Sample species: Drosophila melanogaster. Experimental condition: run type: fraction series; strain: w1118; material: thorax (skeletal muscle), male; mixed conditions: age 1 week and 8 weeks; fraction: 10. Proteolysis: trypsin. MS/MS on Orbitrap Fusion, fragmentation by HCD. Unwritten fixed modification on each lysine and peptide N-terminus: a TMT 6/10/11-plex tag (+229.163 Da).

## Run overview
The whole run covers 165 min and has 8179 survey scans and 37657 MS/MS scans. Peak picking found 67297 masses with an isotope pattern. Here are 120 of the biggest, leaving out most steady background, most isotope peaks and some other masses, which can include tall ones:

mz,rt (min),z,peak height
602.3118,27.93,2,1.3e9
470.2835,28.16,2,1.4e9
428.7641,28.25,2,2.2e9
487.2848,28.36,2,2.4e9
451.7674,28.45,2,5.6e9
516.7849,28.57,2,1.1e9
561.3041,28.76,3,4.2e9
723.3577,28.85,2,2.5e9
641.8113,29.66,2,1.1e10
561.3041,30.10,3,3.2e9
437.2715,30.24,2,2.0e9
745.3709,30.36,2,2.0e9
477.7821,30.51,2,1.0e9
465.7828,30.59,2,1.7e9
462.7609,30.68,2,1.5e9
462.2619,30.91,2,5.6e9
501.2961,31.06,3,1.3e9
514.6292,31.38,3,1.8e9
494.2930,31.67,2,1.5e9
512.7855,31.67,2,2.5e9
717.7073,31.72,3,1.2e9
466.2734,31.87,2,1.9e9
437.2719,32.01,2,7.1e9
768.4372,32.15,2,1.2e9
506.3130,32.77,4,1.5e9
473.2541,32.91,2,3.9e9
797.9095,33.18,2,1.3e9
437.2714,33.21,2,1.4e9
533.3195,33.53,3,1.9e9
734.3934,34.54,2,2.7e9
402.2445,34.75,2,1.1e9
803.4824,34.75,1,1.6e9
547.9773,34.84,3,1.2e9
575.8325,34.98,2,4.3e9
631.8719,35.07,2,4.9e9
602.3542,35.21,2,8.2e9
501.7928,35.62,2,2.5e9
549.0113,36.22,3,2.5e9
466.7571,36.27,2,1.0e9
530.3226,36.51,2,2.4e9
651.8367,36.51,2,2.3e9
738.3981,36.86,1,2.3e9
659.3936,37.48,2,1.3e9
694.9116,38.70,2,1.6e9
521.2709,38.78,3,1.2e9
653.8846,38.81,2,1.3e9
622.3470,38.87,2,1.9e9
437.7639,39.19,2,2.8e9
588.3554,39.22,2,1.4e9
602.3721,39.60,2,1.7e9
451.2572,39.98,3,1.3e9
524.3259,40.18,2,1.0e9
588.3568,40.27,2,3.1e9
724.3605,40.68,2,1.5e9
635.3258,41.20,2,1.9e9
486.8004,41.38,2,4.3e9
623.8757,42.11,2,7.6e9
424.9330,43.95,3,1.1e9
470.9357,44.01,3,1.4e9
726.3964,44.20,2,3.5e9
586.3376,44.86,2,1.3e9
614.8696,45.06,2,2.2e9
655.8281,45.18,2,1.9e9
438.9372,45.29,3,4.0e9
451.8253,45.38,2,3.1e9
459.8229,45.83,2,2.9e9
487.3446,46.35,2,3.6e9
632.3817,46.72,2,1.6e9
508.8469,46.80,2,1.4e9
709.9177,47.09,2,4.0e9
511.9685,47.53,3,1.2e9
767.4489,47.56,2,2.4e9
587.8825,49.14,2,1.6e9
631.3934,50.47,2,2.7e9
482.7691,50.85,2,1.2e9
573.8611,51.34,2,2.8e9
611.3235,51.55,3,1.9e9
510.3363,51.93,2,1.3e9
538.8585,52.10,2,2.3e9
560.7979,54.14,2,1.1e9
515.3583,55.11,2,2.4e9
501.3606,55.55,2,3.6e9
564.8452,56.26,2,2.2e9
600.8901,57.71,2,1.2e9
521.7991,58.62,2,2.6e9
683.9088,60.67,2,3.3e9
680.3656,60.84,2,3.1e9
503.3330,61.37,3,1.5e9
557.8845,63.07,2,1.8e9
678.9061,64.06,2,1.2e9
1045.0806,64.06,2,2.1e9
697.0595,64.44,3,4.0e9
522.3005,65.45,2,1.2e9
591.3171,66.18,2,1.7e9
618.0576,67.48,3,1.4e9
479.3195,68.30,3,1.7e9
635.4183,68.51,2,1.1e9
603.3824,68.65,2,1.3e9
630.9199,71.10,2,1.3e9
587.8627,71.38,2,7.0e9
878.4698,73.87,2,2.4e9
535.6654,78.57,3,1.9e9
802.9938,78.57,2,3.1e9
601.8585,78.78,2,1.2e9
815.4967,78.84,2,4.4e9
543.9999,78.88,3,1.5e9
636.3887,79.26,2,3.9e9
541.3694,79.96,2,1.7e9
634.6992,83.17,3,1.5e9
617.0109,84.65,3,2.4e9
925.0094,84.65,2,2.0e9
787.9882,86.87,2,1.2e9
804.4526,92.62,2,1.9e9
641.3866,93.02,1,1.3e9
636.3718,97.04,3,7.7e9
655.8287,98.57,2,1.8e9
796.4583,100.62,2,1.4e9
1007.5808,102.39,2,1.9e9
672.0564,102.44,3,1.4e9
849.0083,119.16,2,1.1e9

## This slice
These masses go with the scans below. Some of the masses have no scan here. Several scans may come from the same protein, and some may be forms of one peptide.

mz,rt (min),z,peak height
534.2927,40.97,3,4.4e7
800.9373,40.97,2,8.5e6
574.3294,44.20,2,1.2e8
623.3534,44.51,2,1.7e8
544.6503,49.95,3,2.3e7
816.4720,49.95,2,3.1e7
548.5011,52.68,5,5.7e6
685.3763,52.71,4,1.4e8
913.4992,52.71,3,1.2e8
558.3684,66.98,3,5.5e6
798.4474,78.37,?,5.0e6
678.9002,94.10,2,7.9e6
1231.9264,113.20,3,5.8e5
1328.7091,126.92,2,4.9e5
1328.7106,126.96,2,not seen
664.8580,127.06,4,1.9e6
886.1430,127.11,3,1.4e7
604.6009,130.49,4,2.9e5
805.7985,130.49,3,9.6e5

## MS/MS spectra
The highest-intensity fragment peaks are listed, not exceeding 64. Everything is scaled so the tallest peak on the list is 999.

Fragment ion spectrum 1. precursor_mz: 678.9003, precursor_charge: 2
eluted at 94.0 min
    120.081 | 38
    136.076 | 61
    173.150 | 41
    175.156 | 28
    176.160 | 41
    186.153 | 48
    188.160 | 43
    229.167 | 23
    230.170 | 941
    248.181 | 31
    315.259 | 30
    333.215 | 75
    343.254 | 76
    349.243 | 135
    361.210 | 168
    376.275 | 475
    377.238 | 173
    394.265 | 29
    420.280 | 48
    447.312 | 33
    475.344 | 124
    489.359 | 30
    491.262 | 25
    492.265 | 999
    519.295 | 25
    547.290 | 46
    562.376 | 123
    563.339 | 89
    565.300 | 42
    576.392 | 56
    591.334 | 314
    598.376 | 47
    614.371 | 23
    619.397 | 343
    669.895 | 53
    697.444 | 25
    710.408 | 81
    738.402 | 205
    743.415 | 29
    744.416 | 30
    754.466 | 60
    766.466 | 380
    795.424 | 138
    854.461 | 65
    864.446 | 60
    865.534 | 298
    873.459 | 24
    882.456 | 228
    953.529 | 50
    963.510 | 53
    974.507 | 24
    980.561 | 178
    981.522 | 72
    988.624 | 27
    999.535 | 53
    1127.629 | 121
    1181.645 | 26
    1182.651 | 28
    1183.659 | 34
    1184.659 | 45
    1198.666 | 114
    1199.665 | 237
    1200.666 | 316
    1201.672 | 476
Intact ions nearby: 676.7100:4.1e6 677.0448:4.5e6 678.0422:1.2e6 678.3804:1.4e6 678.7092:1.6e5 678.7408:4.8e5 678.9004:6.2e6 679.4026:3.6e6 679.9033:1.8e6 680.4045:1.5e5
Fragment assignments:
| m/z | ion |
|---|---|
| 120.08 | immonium F |
| 230.17 | whole tag |
| 349.24 | a1 |
| 376.28 | y1 |
| 377.24 | b1 |
| 475.34 | y2 |
| 492.27 | b2 |
| 562.38 | y3 |
| 563.34 | a3 |
| 591.33 | b3 |
| 619.40 | y4 |
| 669.90 | parent-H2O²⁺ |
| 710.41 | a4 |
| 738.40 | b4 |
| 766.47 | y5 |
| 795.42 | b5 |
| 854.46 | a6 |
| 864.45 | b6-H2O |
| 865.53 | y6 |
| 882.46 | b6 |
| 953.53 | a7 |
| 963.51 | b7-H2O |
| 980.56 | y7 |
| 981.52 | b7 |
Assignment: FDVFGSVK (confident, 99%)
From: Innexin inx2 (Inx2, Q9V427)

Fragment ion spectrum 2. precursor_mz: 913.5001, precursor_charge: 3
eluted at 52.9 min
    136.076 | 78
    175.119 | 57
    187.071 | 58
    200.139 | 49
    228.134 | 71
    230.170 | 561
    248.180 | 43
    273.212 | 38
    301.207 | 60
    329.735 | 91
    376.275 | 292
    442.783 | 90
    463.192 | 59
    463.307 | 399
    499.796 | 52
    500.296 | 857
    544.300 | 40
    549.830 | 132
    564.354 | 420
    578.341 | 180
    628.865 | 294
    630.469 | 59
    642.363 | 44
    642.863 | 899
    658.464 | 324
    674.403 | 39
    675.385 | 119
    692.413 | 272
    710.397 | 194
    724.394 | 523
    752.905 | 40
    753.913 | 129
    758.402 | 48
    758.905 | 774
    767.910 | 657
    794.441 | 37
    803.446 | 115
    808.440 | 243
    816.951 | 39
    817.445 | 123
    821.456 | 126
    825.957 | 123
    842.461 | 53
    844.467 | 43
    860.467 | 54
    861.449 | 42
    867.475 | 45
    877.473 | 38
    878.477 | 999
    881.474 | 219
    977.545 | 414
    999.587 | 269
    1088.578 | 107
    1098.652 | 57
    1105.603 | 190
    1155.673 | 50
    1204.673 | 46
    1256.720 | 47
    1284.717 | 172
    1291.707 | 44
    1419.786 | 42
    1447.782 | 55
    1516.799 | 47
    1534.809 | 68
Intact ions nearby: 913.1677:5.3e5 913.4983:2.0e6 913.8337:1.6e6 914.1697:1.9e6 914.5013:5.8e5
Fragment assignments:
| m/z | ion |
|---|---|
| 136.08 | immonium Y |
| 187.07 | GE internal |
| 200.14 | VQ-CO internal |
| 228.13 | VQ internal |
| 230.17 | whole tag |
| 273.21 | a1 |
| 301.21 | b1 |
| 329.74 | b2²⁺ |
| 376.28 | y1 |
| 442.78 | b4²⁺ |
| 463.31 | y2 |
| 500.30 | b5²⁺ |
| 544.30 | y8-H2O²⁺ |
| 549.83 | b6²⁺ |
| 564.35 | y3 |
| 578.34 | b7²⁺ |
| 630.47 | a2 |
| 642.86 | b8²⁺ |
| 658.46 | b2 |
| 674.40 | y4-H2O |
| 675.39 | y4-NH3 |
| 692.41 | y4 |
| 724.39 | b9²⁺ |
| 758.91 | b10-H2O²⁺ |
| 767.91 | b10²⁺ |
| 803.45 | y5-H2O |
| 808.44 | b11-H2O²⁺ |
| 817.45 | b11²⁺ |
| 821.46 | y5 |
| 860.47 | y6-H2O |
| 861.45 | y6-NH3 |
| 878.48 | y6 |
| 881.47 | b12²⁺ |
| 977.55 | y7 |
| 999.59 | b5 |
| 1088.58 | y8-NH3 |
| 1098.65 | b6 |
| 1105.60 | y8 |
| 1155.67 | b7 |
| 1204.67 | y9 |
| 1256.72 | a8 |
| 1284.72 | b8 |
| 1291.71 | y10 |
| 1419.79 | a9 |
| 1447.78 | b9 |
| 1516.80 | b10-H2O |
| 1534.81 | b10 |
Assignment: AKPEDVGEYSVQVGEQTSK (confident, 99%)
From: Titin (sls, Q9I7U4)

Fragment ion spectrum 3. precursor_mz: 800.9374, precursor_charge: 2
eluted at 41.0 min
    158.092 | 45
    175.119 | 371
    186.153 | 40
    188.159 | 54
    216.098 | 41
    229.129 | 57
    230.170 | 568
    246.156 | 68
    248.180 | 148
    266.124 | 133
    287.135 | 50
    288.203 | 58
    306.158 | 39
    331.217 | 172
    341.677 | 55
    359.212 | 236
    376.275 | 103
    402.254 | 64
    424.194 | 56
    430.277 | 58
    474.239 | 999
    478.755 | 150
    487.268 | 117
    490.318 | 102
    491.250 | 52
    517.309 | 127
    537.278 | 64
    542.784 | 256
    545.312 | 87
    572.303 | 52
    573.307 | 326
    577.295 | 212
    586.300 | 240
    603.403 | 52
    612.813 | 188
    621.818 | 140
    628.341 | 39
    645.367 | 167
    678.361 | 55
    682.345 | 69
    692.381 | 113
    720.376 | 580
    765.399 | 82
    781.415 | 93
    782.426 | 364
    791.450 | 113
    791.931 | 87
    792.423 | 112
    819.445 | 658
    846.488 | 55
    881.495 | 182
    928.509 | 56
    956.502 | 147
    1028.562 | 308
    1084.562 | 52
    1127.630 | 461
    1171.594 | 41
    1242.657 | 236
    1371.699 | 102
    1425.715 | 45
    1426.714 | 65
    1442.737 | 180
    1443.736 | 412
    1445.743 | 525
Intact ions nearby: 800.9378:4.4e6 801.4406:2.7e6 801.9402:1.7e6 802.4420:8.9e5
Fragment assignments:
| m/z | ion |
|---|---|
| 158.09 | y1-NH3 |
| 175.12 | y1 |
| 216.10 | QS internal |
| 229.13 | y2-NH3 |
| 230.17 | whole tag |
| 246.16 | y2 |
| 266.12 | HQ internal |
| 287.14 | QSA internal |
| 331.22 | a1 |
| 359.21 | b1 |
| 424.19 | HQSA internal |
| 430.28 | y4 |
| 474.24 | b2 |
| 478.76 | b6²⁺ |
| 517.31 | y5 |
| 542.78 | b7²⁺ |
| 545.31 | a3 |
| 573.31 | b3 |
| 577.30 | b8-H2O²⁺ |
| 586.30 | b8²⁺ |
| 612.81 | b9-H2O²⁺ |
| 621.82 | b9²⁺ |
| 628.34 | y6-NH3 |
| 645.37 | y6 |
| 678.36 | b10²⁺ |
| 692.38 | a4 |
| 720.38 | b4 |
| 765.40 | y7-NH3 |
| 782.43 | y7 |
| 791.45 | a5 |
| 791.93 | parent-H2O²⁺ |
| 792.42 | parent-NH3²⁺ |
| 819.45 | b5 |
| 881.50 | y8 |
| 928.51 | a6 |
| 956.50 | b6 |
| 1028.56 | y9 |
| 1084.56 | b7 |
| 1127.63 | y10 |
| 1171.59 | b8 |
| 1242.66 | y11 |
Assignment: EDVFVHQSAIAR (confident, 99%)
From: LD37574p (yps, Q95RE4)

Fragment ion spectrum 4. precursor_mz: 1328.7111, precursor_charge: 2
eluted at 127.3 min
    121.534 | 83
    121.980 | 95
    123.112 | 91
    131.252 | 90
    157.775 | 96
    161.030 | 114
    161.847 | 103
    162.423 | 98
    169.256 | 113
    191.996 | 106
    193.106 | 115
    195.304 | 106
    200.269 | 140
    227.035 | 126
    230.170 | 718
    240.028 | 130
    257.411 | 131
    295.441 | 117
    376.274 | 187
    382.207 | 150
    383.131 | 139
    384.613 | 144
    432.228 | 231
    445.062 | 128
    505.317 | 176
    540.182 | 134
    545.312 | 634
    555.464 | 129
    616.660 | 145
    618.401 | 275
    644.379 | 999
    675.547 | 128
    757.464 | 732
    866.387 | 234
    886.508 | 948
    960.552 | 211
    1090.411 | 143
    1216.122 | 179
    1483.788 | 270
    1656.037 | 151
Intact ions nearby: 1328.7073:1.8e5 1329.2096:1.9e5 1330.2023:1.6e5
Fragment assignments:
| m/z | ion |
|---|---|
| 230.17 | whole tag |
| 376.27 | y1 |
| 432.23 | b2 |
| 505.32 | y2 |
| 545.31 | b3 |
| 618.40 | y3 |
| 644.38 | b4 |
| 757.46 | b5 |
| 886.51 | b6 |
| 960.55 | y7 |
| 1483.79 | y12 |
Assignment: DSIVLEWTPPVDDGGLDIEK (confident, 99%)
From: Titin (sls, Q9I7U4)

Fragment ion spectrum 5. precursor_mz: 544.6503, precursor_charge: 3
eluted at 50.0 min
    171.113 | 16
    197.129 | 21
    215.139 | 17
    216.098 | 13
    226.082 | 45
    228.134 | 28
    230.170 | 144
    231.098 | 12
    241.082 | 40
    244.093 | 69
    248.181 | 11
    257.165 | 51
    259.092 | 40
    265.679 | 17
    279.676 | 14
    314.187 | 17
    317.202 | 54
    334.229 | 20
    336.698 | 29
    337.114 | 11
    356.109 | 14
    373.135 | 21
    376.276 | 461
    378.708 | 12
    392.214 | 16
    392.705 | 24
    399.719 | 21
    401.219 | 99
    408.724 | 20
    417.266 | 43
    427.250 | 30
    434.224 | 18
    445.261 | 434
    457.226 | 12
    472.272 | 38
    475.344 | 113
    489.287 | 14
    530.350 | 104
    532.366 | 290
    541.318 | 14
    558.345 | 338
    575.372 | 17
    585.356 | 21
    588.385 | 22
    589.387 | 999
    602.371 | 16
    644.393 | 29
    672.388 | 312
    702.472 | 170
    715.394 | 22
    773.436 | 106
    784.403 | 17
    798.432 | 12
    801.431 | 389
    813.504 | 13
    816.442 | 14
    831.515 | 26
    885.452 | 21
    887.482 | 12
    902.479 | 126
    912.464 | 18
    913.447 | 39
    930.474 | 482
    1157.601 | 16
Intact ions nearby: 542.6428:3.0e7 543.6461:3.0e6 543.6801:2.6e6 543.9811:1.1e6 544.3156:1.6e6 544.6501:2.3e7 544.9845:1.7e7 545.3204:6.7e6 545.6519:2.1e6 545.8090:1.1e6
Fragment assignments:
| m/z | ion |
|---|---|
| 171.11 | IG internal |
| 216.10 | NE-CO internal |
| 226.08 | NE-H2O internal |
| 228.13 | IN internal |
| 230.17 | whole tag |
| 231.10 | EE-CO internal |
| 241.08 | EE-H2O internal |
| 244.09 | NE internal |
| 259.09 | EE internal |
| 317.20 | b1 |
| 373.14 | NEE internal |
| 376.28 | y1 |
| 417.27 | a2 |
| 427.25 | b2-H2O |
| 445.26 | b2 |
| 472.27 | y7-NH3²⁺ |
| 475.34 | y2 |
| 530.35 | a3 |
| 532.37 | y3 |
| 541.32 | b3-NH3 |
| 558.35 | b3 |
| 589.39 | y4 |
| 644.39 | a4 |
| 672.39 | b4 |
| 702.47 | y5 |
| 773.44 | a5 |
| 784.40 | b5-NH3 |
| 801.43 | b5 |
| 813.50 | y6-H2O |
| 831.52 | y6 |
| 902.48 | a6 |
| 912.46 | b6-H2O |
| 913.45 | b6-NH3 |
| 930.47 | b6 |
| 1157.60 | b9 |
Assignment: SQINEEIGGVK (confident, 99%)
From: Phospholipase A2 activating protein homolog (Plap, Q9GUB1)

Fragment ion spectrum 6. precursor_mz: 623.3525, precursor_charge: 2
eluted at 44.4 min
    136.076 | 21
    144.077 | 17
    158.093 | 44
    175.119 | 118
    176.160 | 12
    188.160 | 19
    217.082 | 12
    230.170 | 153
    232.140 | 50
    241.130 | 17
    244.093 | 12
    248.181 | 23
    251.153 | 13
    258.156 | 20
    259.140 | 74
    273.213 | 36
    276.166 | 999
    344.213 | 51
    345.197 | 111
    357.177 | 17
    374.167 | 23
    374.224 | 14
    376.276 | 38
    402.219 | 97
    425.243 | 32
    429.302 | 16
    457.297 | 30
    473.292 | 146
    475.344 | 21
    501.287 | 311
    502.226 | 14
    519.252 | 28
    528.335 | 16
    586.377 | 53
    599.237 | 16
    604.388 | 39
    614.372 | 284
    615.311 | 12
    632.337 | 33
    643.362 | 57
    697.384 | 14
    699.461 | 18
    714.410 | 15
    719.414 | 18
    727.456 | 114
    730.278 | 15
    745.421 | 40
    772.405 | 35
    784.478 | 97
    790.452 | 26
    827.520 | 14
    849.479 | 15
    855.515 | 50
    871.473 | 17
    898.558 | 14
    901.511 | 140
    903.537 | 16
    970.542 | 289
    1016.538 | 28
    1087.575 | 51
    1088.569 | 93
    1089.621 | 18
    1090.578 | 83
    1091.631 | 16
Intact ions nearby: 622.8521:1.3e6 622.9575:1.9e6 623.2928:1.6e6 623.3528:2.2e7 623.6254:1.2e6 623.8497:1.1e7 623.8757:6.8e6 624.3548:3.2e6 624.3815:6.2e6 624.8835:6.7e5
Fragment assignments:
| m/z | ion |
|---|---|
| 158.09 | y1-NH3 |
| 175.12 | y1 |
| 217.08 | DT internal |
| 230.17 | whole tag |
| 244.09 | GAD internal |
| 258.16 | y2-H2O |
| 259.14 | y2-NH3 |
| 276.17 | y2 |
| 345.20 | b1 |
| 357.18 | LGAD internal |
| 374.17 | y3-NH3 |
| 374.22 | a2 |
| 402.22 | b2 |
| 473.29 | a3 |
| 501.29 | b3 |
| 502.23 | y5-NH3 |
| 519.25 | y5 |
| 586.38 | a4 |
| 614.37 | b4 |
| 615.31 | y6-NH3 |
| 632.34 | y6 |
| 699.46 | a5 |
| 727.46 | b5 |
| 745.42 | y7 |
| 784.48 | b6 |
| 827.52 | a7 |
| 855.52 | b7 |
| 901.51 | y9 |
| 970.54 | b8 |
Assignment: DGVILGADTR (confident, 99%)
From: Proteasome subunit beta (Prosbeta2R1, Q86NT6)
Another precursor seems to contribute: NLADEVK (2+, m/z 623.87): y1 376.28, b2 457.30, y2 475.34, b3 528.34, y3 604.39, b4 643.36, y4 719.41, b5 772.41, y5 790.45, b6 871.47, y6 903.54

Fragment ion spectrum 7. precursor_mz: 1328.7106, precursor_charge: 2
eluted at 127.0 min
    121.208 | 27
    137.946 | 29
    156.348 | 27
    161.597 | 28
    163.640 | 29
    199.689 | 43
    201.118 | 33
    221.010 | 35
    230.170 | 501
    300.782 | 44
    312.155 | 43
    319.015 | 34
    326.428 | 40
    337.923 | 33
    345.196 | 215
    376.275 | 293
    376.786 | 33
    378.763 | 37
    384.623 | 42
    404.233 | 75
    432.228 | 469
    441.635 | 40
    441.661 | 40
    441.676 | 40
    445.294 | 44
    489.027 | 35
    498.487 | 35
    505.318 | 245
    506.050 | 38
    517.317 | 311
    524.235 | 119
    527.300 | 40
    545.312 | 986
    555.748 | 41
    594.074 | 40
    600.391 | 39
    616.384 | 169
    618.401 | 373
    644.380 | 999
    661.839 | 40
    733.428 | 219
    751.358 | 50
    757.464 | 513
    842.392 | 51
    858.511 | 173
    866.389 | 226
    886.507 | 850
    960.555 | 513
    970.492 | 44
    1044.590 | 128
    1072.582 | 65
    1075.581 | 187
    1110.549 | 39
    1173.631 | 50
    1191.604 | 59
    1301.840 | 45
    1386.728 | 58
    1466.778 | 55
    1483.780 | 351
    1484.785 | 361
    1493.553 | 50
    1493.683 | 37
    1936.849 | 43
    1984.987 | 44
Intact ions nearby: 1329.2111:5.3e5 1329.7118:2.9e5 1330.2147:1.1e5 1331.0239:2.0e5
The same precursor as scan 4 and at about the same time. The peaks in common include scan 4's b4, b5, b6, y1, y2, y3, y7 and y12.
Fragment assignments:
| m/z | ion |
|---|---|
| 230.17 | whole tag |
| 312.16 | PVD internal |
| 345.20 | b1 |
| 376.28 | y1 |
| 404.23 | a2 |
| 432.23 | b2 |
| 505.32 | y2 |
| 517.32 | a3 |
| 524.24 | PPVDD internal |
| 527.30 | b3-H2O |
| 545.31 | b3 |
| 600.39 | y3-H2O |
| 616.38 | a4 |
| 618.40 | y3 |
| 644.38 | b4 |
| 733.43 | y4 |
| 757.46 | b5 |
| 858.51 | a6 |
| 886.51 | b6 |
| 960.56 | y7 |
| 1044.59 | a7 |
| 1072.58 | b7 |
| 1075.58 | y8 |
| 1173.63 | b8 |
| 1386.73 | y11 |
| 1483.78 | y12 |
| 1484.79 | y12 13C |
Assignment: DSIVLEWTPPVDDGGLDIEK (confident, 99%)
From: Titin (sls, Q9I7U4)

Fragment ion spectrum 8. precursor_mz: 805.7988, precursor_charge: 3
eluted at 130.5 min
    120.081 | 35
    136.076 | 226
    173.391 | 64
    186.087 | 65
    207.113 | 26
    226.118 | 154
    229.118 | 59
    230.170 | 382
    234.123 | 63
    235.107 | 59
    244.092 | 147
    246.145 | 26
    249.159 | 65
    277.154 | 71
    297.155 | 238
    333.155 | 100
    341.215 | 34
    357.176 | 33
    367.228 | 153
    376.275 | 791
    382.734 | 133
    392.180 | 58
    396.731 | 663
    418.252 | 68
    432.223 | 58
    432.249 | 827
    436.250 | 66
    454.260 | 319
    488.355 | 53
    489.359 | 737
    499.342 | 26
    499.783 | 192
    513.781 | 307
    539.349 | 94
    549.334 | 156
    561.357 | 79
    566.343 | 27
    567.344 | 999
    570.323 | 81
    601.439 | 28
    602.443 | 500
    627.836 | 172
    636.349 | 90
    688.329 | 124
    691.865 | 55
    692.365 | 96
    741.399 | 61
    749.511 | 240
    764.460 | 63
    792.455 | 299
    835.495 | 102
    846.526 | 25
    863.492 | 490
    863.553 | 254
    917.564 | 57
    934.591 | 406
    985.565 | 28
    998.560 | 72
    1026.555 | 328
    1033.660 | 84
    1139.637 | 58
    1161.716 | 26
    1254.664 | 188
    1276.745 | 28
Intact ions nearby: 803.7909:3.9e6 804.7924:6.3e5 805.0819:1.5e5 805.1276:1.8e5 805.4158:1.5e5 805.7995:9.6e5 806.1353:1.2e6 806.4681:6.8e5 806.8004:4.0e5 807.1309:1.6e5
Fragment assignments:
| m/z | ion |
|---|---|
| 120.08 | immonium F |
| 136.08 | immonium Y |
| 186.09 | AN internal |
| 207.11 | AY-CO internal |
| 226.12 | PQ internal |
| 229.12 | LD internal |
| 230.17 | whole tag |
| 235.11 | AY internal |
| 244.09 | DQ internal |
| 249.16 | YL-CO internal |
| 277.15 | YL internal |
| 297.16 | PQA internal |
| 333.16 | ANF internal |
| 357.18 | LDQ internal |
| 367.23 | b1 |
| 376.28 | y1 |
| 392.18 | YLD internal |
| 396.73 | b5²⁺ |
| 432.22 | VANF internal |
| 432.25 | b6²⁺ |
| 436.25 | b2-H2O |
| 454.26 | b2 |
| 489.36 | y2 |
| 513.78 | b7²⁺ |
| 539.35 | a3 |
| 549.33 | b3-H2O |
| 567.34 | b3 |
| 570.32 | b8²⁺ |
| 602.44 | y3 |
| 627.84 | b9²⁺ |
| 688.33 | PQAYLD internal |
| 691.87 | b10²⁺ |
| 741.40 | b11²⁺ |
| 749.51 | y4 |
| 764.46 | a5 |
| 792.46 | b5 |
| 835.50 | a6 |
| 846.53 | y5-NH3 |
| 863.49 | b6 |
| 863.55 | y5 |
| 917.56 | y6-NH3 |
| 934.59 | y6 |
| 998.56 | a7 |
| 1026.56 | b7 |
| 1033.66 | y7 |
| 1139.64 | b8 |
| 1161.72 | y8 |
| 1254.66 | b9 |
| 1276.75 | y9 |
Assignment: HSLPQAYLDQVANFIIK (confident, 99%)
From: Phospholipase A2 activating protein homolog (Plap, Q9GUB1)

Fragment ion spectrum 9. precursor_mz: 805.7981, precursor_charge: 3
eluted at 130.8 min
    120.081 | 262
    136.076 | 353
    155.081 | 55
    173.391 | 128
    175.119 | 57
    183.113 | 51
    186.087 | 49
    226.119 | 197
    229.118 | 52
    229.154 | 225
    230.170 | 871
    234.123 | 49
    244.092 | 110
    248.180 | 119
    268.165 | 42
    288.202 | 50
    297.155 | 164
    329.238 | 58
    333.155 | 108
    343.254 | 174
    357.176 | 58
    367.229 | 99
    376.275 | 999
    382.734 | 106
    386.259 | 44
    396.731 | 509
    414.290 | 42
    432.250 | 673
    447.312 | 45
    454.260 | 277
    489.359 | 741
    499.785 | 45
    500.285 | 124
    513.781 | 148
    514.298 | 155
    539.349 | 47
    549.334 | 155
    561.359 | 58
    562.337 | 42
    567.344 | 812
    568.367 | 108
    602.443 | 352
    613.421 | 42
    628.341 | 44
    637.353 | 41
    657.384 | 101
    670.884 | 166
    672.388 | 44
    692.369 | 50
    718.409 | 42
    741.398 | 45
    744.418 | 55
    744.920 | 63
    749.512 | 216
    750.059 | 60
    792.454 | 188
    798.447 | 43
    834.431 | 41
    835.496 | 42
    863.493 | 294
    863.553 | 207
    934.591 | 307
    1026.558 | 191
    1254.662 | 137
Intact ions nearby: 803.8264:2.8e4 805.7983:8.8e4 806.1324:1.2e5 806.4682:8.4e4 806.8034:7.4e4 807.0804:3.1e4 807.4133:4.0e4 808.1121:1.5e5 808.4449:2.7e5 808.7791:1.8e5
Same precursor as scan 8 and at about the same time. The peaks in common include scan 8's b9, b11²⁺, y1, y2, y3, y4, y5 and y6.
Fragment assignments:
| m/z | ion |
|---|---|
| 120.08 | immonium F |
| 136.08 | immonium Y |
| 186.09 | AN internal |
| 226.12 | PQ internal |
| 229.12 | LD internal |
| 230.17 | whole tag |
| 244.09 | DQ internal |
| 297.16 | PQA internal |
| 333.16 | ANF internal |
| 357.18 | LDQ internal |
| 367.23 | b1 |
| 376.28 | y1 |
| 396.73 | b5²⁺ |
| 432.25 | b6²⁺ |
| 454.26 | b2 |
| 489.36 | y2 |
| 513.78 | b7²⁺ |
| 539.35 | a3 |
| 549.33 | b3-H2O |
| 567.34 | b3 |
| 602.44 | y3 |
| 741.40 | b11²⁺ |
| 749.51 | y4 |
| 792.45 | b5 |
| 835.50 | a6 |
| 863.49 | b6 |
| 863.55 | y5 |
| 934.59 | y6 |
| 1026.56 | b7 |
| 1254.66 | b9 |
Assignment: HSLPQAYLDQVANFIIK (confident, 99%)
From: Phospholipase A2 activating protein homolog (Plap, Q9GUB1)

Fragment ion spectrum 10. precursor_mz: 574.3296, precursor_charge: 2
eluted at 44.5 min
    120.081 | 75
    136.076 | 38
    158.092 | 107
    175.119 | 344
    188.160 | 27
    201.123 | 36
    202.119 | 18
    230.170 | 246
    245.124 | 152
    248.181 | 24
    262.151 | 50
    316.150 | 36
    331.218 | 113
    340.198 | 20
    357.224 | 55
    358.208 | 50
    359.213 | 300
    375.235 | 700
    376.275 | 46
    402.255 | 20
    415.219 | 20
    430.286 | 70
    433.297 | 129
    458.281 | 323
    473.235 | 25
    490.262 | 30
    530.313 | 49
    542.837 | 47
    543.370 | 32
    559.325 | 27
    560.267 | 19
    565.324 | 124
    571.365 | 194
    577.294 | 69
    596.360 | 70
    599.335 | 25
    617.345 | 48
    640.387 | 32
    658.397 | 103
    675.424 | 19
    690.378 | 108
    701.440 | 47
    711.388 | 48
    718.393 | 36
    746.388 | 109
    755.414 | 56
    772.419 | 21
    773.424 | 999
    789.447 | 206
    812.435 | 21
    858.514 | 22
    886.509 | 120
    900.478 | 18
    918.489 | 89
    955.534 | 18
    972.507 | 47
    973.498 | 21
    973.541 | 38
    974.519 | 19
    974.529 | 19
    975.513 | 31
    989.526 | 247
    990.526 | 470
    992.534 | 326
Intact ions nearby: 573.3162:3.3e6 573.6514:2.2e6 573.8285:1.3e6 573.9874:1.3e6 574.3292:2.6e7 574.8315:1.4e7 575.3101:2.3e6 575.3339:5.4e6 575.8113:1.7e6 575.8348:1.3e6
Fragment assignments:
| m/z | ion |
|---|---|
| 158.09 | y1-NH3 |
| 175.12 | y1 |
| 201.12 | IS internal |
| 230.17 | whole tag |
| 245.12 | y2-NH3 |
| 262.15 | y2 |
| 316.15 | ISD internal |
| 331.22 | a1 |
| 357.22 | y3-H2O |
| 358.21 | y3-NH3 |
| 359.21 | b1 |
| 375.24 | y3 |
| 415.22 | VISD internal |
| 430.29 | a2 |
| 458.28 | b2 |
| 473.24 | y4-NH3 |
| 490.26 | y4 |
| 543.37 | a3 |
| 560.27 | y5-NH3 |
| 565.32 | parent-H2O²⁺ |
| 571.37 | b3 |
| 577.29 | y5 |
| 640.39 | b4-H2O |
| 658.40 | b4 |
| 690.38 | y6 |
| 755.41 | b5-H2O |
| 772.42 | y7-NH3 |
| 773.42 | b5 |
| 789.45 | y7 |
| 858.51 | a6 |
| 886.51 | b6 |
| 955.53 | b7-H2O |
| 973.54 | b7 |
Assignment: EVISDLSR (confident, 99%)
From: Innexin inx2 (Inx2, Q9V427)

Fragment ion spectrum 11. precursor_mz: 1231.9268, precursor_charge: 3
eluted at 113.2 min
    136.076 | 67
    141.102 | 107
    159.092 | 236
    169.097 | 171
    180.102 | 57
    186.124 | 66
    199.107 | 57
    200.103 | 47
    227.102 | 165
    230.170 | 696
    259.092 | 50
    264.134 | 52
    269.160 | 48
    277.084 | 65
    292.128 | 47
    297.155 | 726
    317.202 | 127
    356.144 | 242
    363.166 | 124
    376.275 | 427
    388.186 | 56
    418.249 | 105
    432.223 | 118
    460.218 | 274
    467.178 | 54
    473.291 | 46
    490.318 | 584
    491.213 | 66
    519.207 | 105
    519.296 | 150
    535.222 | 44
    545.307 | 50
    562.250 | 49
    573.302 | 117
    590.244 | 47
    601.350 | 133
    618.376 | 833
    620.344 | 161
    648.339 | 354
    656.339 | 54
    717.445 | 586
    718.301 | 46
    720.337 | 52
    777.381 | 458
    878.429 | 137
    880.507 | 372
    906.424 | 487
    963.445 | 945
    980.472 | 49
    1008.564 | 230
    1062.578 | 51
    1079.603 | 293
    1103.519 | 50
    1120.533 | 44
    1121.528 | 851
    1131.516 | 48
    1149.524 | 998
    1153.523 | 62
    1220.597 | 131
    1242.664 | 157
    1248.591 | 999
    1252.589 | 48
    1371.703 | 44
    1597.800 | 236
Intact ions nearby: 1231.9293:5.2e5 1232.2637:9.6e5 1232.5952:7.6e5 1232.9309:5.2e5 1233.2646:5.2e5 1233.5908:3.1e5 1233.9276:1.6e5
Fragment assignments:
| m/z | ion |
|---|---|
| 136.08 | immonium Y |
| 141.10 | PA-CO internal |
| 159.09 | immonium W |
| 169.10 | PA internal |
| 199.11 | EP-CO internal |
| 200.10 | AQ internal |
| 227.10 | EP internal |
| 230.17 | whole tag |
| 259.09 | EE internal |
| 264.13 | QY-CO internal |
| 277.08 | M(ox)E internal |
| 292.13 | QY internal |
| 297.16 | PAQ internal |
| 317.20 | b1 |
| 356.14 | EPE internal |
| 363.17 | AQY internal |
| 376.28 | y1 |
| 418.25 | b2 |
| 460.22 | PAQY internal |
| 473.29 | y2-NH3 |
| 490.32 | y2 |
| 519.21 | PEEY internal |
| 519.30 | b3 |
| 573.30 | PAQYL internal |
| 590.24 | PEEYA internal |
| 601.35 | y3-NH3 |
| 618.38 | y3 |
| 620.34 | a4 |
| 648.34 | b4 |
| 717.45 | y4 |
| 718.30 | PEEYAQ internal |
| 720.34 | PAQYLM(ox) internal |
| 777.38 | b5 |
| 878.43 | a6 |
| 880.51 | y5 |
| 906.42 | b6 |
| 963.45 | b7 |
| 1008.56 | y6 |
| 1062.58 | y7-NH3 |
| 1079.60 | y7 |
| 1121.53 | a8 |
| 1131.52 | b8-H2O |
| 1149.52 | b8 |
| 1220.60 | a9 |
| 1242.66 | y8 |
| 1248.59 | b9 |
| 1371.70 | y9 |
| 1597.80 | y11 |
Assignment: STTEEEGWVPAQYLM(ox)EPEEYAQYVQNK (confident, 99%)
From: Titin (sls, Q9I7U4)

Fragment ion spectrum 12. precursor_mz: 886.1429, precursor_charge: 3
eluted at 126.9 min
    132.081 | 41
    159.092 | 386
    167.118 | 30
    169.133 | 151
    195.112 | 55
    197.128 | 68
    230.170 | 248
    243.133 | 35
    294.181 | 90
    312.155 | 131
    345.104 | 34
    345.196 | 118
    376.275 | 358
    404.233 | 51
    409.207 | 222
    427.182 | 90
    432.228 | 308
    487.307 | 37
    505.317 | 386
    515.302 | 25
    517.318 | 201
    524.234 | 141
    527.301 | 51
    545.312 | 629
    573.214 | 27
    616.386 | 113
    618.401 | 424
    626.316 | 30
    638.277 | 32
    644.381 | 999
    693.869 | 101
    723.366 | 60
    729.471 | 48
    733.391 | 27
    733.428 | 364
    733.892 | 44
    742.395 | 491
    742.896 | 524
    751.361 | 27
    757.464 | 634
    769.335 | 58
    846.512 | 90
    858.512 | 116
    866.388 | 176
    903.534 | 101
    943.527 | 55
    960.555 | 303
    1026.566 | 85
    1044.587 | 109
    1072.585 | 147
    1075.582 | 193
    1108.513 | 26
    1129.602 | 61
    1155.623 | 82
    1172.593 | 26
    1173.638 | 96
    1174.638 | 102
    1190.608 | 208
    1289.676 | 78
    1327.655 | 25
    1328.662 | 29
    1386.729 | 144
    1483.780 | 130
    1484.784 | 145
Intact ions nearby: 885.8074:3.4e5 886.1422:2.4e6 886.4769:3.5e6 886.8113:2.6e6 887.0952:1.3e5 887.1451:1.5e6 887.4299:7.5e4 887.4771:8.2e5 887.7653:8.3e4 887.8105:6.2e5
Same neutral mass as scan 7, at another charge and at about the same time. Shared peaks include that scan's y1, y2, y3, y4, y7, y8, y11 and y12.
Fragment assignments:
| m/z | ion |
|---|---|
| 159.09 | immonium W |
| 167.12 | PP-CO internal |
| 169.13 | PV-CO internal |
| 195.11 | PP internal |
| 197.13 | PV internal |
| 230.17 | whole tag |
| 243.13 | LE internal |
| 294.18 | PPV internal |
| 312.16 | PVD internal |
| 345.10 | DDGG internal |
| 345.20 | b1 |
| 376.28 | y1 |
| 404.23 | a2 |
| 409.21 | PPVD internal |
| 427.18 | PVDD internal |
| 432.23 | b2 |
| 487.31 | y2-H2O |
| 505.32 | y2 |
| 517.32 | a3 |
| 524.23 | PPVDD internal |
| 527.30 | b3-H2O |
| 545.31 | b3 |
| 616.39 | a4 |
| 618.40 | y3 |
| 644.38 | b4 |
| 693.87 | y11²⁺ |
| 729.47 | a5 |
| 733.39 | y12-H2O²⁺ |
| 733.43 | y4 |
| 733.89 | y12-H2O²⁺ 13C |
| 742.40 | y12²⁺ |
| 742.90 | y12²⁺ 13C |
| 757.46 | b5 |
| 846.51 | y5 |
| 903.53 | y6 |
| 943.53 | y7-NH3 |
| 960.56 | y7 |
| 1044.59 | a7 |
| 1072.59 | b7 |
| 1075.58 | y8 |
| 1155.62 | b8-H2O |
| 1172.59 | y9-H2O |
| 1173.64 | b8 |
| 1174.64 | b8 13C |
| 1190.61 | y9 |
| 1289.68 | y10 |
| 1386.73 | y11 |
| 1483.78 | y12 |
| 1484.78 | y12 13C |
Assignment: DSIVLEWTPPVDDGGLDIEK (confident, 99%)
From: Titin (sls, Q9I7U4)

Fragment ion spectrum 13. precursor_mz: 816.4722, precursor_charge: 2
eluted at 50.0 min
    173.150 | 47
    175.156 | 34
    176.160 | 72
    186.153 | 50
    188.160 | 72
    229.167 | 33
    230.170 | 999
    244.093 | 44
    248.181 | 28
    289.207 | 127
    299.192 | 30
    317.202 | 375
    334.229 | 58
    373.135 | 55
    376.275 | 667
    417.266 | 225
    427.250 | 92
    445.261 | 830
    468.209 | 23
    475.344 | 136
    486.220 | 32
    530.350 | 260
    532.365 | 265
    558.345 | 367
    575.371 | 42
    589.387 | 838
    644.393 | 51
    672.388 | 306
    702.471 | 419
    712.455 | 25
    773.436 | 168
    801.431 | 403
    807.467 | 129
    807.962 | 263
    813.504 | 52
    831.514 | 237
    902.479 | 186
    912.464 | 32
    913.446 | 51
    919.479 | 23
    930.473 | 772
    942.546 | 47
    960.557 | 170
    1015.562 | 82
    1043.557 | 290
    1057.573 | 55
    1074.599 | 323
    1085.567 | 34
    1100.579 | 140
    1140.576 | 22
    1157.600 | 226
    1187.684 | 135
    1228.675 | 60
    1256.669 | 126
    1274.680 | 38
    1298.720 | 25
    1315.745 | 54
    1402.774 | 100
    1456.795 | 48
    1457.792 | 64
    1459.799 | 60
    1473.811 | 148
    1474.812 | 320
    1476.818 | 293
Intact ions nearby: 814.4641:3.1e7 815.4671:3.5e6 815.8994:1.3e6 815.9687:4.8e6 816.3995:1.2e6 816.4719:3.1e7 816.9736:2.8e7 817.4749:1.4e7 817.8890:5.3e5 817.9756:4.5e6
The same neutral mass as scan 5, in a different charge state and at about the same time. The peaks in common include scan 5's b6, b9, y1, y2, y3, y4, y5 and y6.
Fragment assignments:
| m/z | ion |
|---|---|
| 230.17 | whole tag |
| 244.09 | NE internal |
| 289.21 | a1 |
| 317.20 | b1 |
| 373.14 | NEE internal |
| 376.28 | y1 |
| 417.27 | a2 |
| 427.25 | b2-H2O |
| 445.26 | b2 |
| 475.34 | y2 |
| 486.22 | INEE internal |
| 530.35 | a3 |
| 532.37 | y3 |
| 558.35 | b3 |
| 589.39 | y4 |
| 644.39 | a4 |
| 672.39 | b4 |
| 702.47 | y5 |
| 773.44 | a5 |
| 801.43 | b5 |
| 807.47 | parent-H2O²⁺ |
| 807.96 | parent-NH3²⁺ |
| 813.50 | y6-H2O |
| 831.51 | y6 |
| 902.48 | a6 |
| 912.46 | b6-H2O |
| 913.45 | b6-NH3 |
| 930.47 | b6 |
| 942.55 | y7-H2O |
| 960.56 | y7 |
| 1015.56 | a7 |
| 1043.56 | b7 |
| 1057.57 | y8-NH3 |
| 1074.60 | y8 |
| 1100.58 | b8 |
| 1140.58 | b9-NH3 |
| 1157.60 | b9 |
| 1187.68 | y9 |
| 1228.68 | a10 |
| 1256.67 | b10 |
| 1298.72 | y10-NH3 |
| 1315.75 | y10 |
Assignment: SQINEEIGGVK (confident, 99%)
From: Phospholipase A2 activating protein homolog (Plap, Q9GUB1)

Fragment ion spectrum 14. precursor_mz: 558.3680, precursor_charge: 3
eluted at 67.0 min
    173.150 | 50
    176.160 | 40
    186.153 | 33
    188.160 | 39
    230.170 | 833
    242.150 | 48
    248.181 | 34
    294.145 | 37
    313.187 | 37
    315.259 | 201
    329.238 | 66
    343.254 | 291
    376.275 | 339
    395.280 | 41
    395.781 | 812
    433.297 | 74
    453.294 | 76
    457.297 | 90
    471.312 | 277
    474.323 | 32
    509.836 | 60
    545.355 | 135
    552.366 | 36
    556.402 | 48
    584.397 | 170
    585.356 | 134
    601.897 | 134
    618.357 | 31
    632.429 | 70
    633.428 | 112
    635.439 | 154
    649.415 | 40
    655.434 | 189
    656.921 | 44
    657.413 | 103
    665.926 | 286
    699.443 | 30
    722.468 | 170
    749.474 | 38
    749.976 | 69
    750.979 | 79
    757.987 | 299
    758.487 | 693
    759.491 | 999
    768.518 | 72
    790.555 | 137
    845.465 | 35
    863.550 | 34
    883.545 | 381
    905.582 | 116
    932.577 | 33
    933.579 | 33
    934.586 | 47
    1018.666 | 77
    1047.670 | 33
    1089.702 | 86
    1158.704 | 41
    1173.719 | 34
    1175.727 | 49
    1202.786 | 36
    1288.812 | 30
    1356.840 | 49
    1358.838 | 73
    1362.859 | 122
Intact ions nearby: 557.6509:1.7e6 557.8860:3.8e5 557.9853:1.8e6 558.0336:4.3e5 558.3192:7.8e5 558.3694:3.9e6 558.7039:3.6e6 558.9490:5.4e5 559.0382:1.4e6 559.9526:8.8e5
Fragment assignments:
| m/z | ion |
|---|---|
| 230.17 | whole tag |
| 242.15 | QL internal |
| 313.19 | QLA internal |
| 315.26 | a1 |
| 343.25 | b1 |
| 376.28 | y1 |
| 395.78 | y3²⁺ |
| 453.29 | y4²⁺ |
| 471.31 | b2 |
| 509.84 | y5²⁺ |
| 545.36 | y6²⁺ |
| 552.37 | parent-H2O³⁺ |
| 556.40 | a3 |
| 584.40 | b3 |
| 601.90 | y7²⁺ |
| 649.42 | b8²⁺ |
| 655.43 | b4 |
| 656.92 | y8-H2O²⁺ |
| 657.41 | y8-NH3²⁺ |
| 665.93 | y8²⁺ |
| 768.52 | b5 |
| 790.56 | y3 |
| 883.55 | b6 |
| 905.58 | y4 |
| 1018.67 | y5 |
| 1089.70 | y6 |
| 1202.79 | y7 |
Assignment: IQLAIDGKK (confident, 98%)
From: Titin (sls, Q9I7U4)

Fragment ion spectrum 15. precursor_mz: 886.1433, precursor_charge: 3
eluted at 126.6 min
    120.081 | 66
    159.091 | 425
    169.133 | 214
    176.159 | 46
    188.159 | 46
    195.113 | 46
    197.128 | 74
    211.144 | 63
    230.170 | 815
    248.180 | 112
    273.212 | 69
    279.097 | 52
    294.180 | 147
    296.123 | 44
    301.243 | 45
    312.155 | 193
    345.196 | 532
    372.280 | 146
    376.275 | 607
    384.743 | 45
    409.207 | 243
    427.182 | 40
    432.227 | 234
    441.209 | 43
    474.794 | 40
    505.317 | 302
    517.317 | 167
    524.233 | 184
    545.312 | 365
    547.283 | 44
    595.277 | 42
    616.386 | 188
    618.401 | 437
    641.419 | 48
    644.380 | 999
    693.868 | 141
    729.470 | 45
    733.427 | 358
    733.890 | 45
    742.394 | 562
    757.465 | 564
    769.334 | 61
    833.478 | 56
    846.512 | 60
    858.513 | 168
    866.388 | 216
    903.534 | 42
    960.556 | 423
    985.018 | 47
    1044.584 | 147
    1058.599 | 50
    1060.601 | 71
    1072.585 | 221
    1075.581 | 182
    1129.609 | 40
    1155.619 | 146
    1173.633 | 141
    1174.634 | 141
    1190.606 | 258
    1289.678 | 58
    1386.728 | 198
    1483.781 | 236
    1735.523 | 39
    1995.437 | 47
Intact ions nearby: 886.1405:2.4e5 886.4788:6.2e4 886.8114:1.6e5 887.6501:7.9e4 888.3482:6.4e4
Same neutral mass as scan 4, in a different charge state. The peaks in common include scan 4's b3, b4, b5, y1, y2, y3, y7 and y12.
Fragment assignments:
| m/z | ion |
|---|---|
| 159.09 | immonium W |
| 169.13 | PV-CO internal |
| 195.11 | PP internal |
| 197.13 | PV internal |
| 230.17 | whole tag |
| 294.18 | PPV internal |
| 312.16 | PVD internal |
| 345.20 | b1 |
| 376.28 | y1 |
| 409.21 | PPVD internal |
| 427.18 | PVDD internal |
| 432.23 | b2 |
| 505.32 | y2 |
| 517.32 | a3 |
| 524.23 | PPVDD internal |
| 545.31 | b3 |
| 616.39 | a4 |
| 618.40 | y3 |
| 644.38 | b4 |
| 693.87 | y11²⁺ |
| 729.47 | a5 |
| 733.43 | y4 |
| 742.39 | y12²⁺ |
| 757.47 | b5 |
| 846.51 | y5 |
| 903.53 | y6 |
| 960.56 | y7 |
| 1044.58 | a7 |
| 1072.59 | b7 |
| 1075.58 | y8 |
| 1155.62 | b8-H2O |
| 1173.63 | b8 |
| 1174.63 | b8 13C |
| 1190.61 | y9 |
| 1289.68 | y10 |
| 1386.73 | y11 |
| 1483.78 | y12 |
Assignment: DSIVLEWTPPVDDGGLDIEK (confident, 99%)
From: Titin (sls, Q9I7U4)

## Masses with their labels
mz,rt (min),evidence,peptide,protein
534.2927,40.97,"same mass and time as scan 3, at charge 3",EDVFVHQSAIAR,yps
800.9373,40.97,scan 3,EDVFVHQSAIAR,yps
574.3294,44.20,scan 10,EVISDLSR,Inx2
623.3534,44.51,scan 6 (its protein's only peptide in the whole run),DGVILGADTR,Prosbeta2R1 (rests on one peptide)
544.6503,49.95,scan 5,SQINEEIGGVK,Plap
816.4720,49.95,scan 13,SQINEEIGGVK,Plap
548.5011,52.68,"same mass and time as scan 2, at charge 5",AKPEDVGEYSVQVGEQTSK,sls
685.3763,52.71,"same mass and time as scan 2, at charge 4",AKPEDVGEYSVQVGEQTSK,sls
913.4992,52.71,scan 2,AKPEDVGEYSVQVGEQTSK,sls
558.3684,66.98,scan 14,IQLAIDGKK,sls
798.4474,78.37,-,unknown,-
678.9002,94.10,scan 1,FDVFGSVK,Inx2
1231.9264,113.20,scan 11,STTEEEGWVPAQYLM(ox)EPEEYAQYVQNK,sls
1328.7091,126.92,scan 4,DSIVLEWTPPVDDGGLDIEK,sls
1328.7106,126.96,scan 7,DSIVLEWTPPVDDGGLDIEK,sls
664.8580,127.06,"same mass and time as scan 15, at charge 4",DSIVLEWTPPVDDGGLDIEK,sls
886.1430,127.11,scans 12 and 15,DSIVLEWTPPVDDGGLDIEK,sls
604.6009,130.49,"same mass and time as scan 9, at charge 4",HSLPQAYLDQVANFIIK,Plap
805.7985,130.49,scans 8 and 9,HSLPQAYLDQVANFIIK,Plap

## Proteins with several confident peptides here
- Scans 1 and 10: 2 peptides of Innexin inx2 (Inx2, Q9V427). These scans cover residues 2-9 and 344-351 of its 367 residues.
- Scans 2, 4, 7, 11, 12, 14 and 15: 4 peptides of Titin (sls, Q9I7U4). These scans cover residues 16452-16478, 17142-17150, 17158-17176 and 17672-17691 of its 18141 residues.
- Scans 5, 8, 9 and 13: 2 peptides of Phospholipase A2 activating protein homolog (Plap, Q9GUB1). These scans cover residues 329-339 and 442-458 of its 787 residues.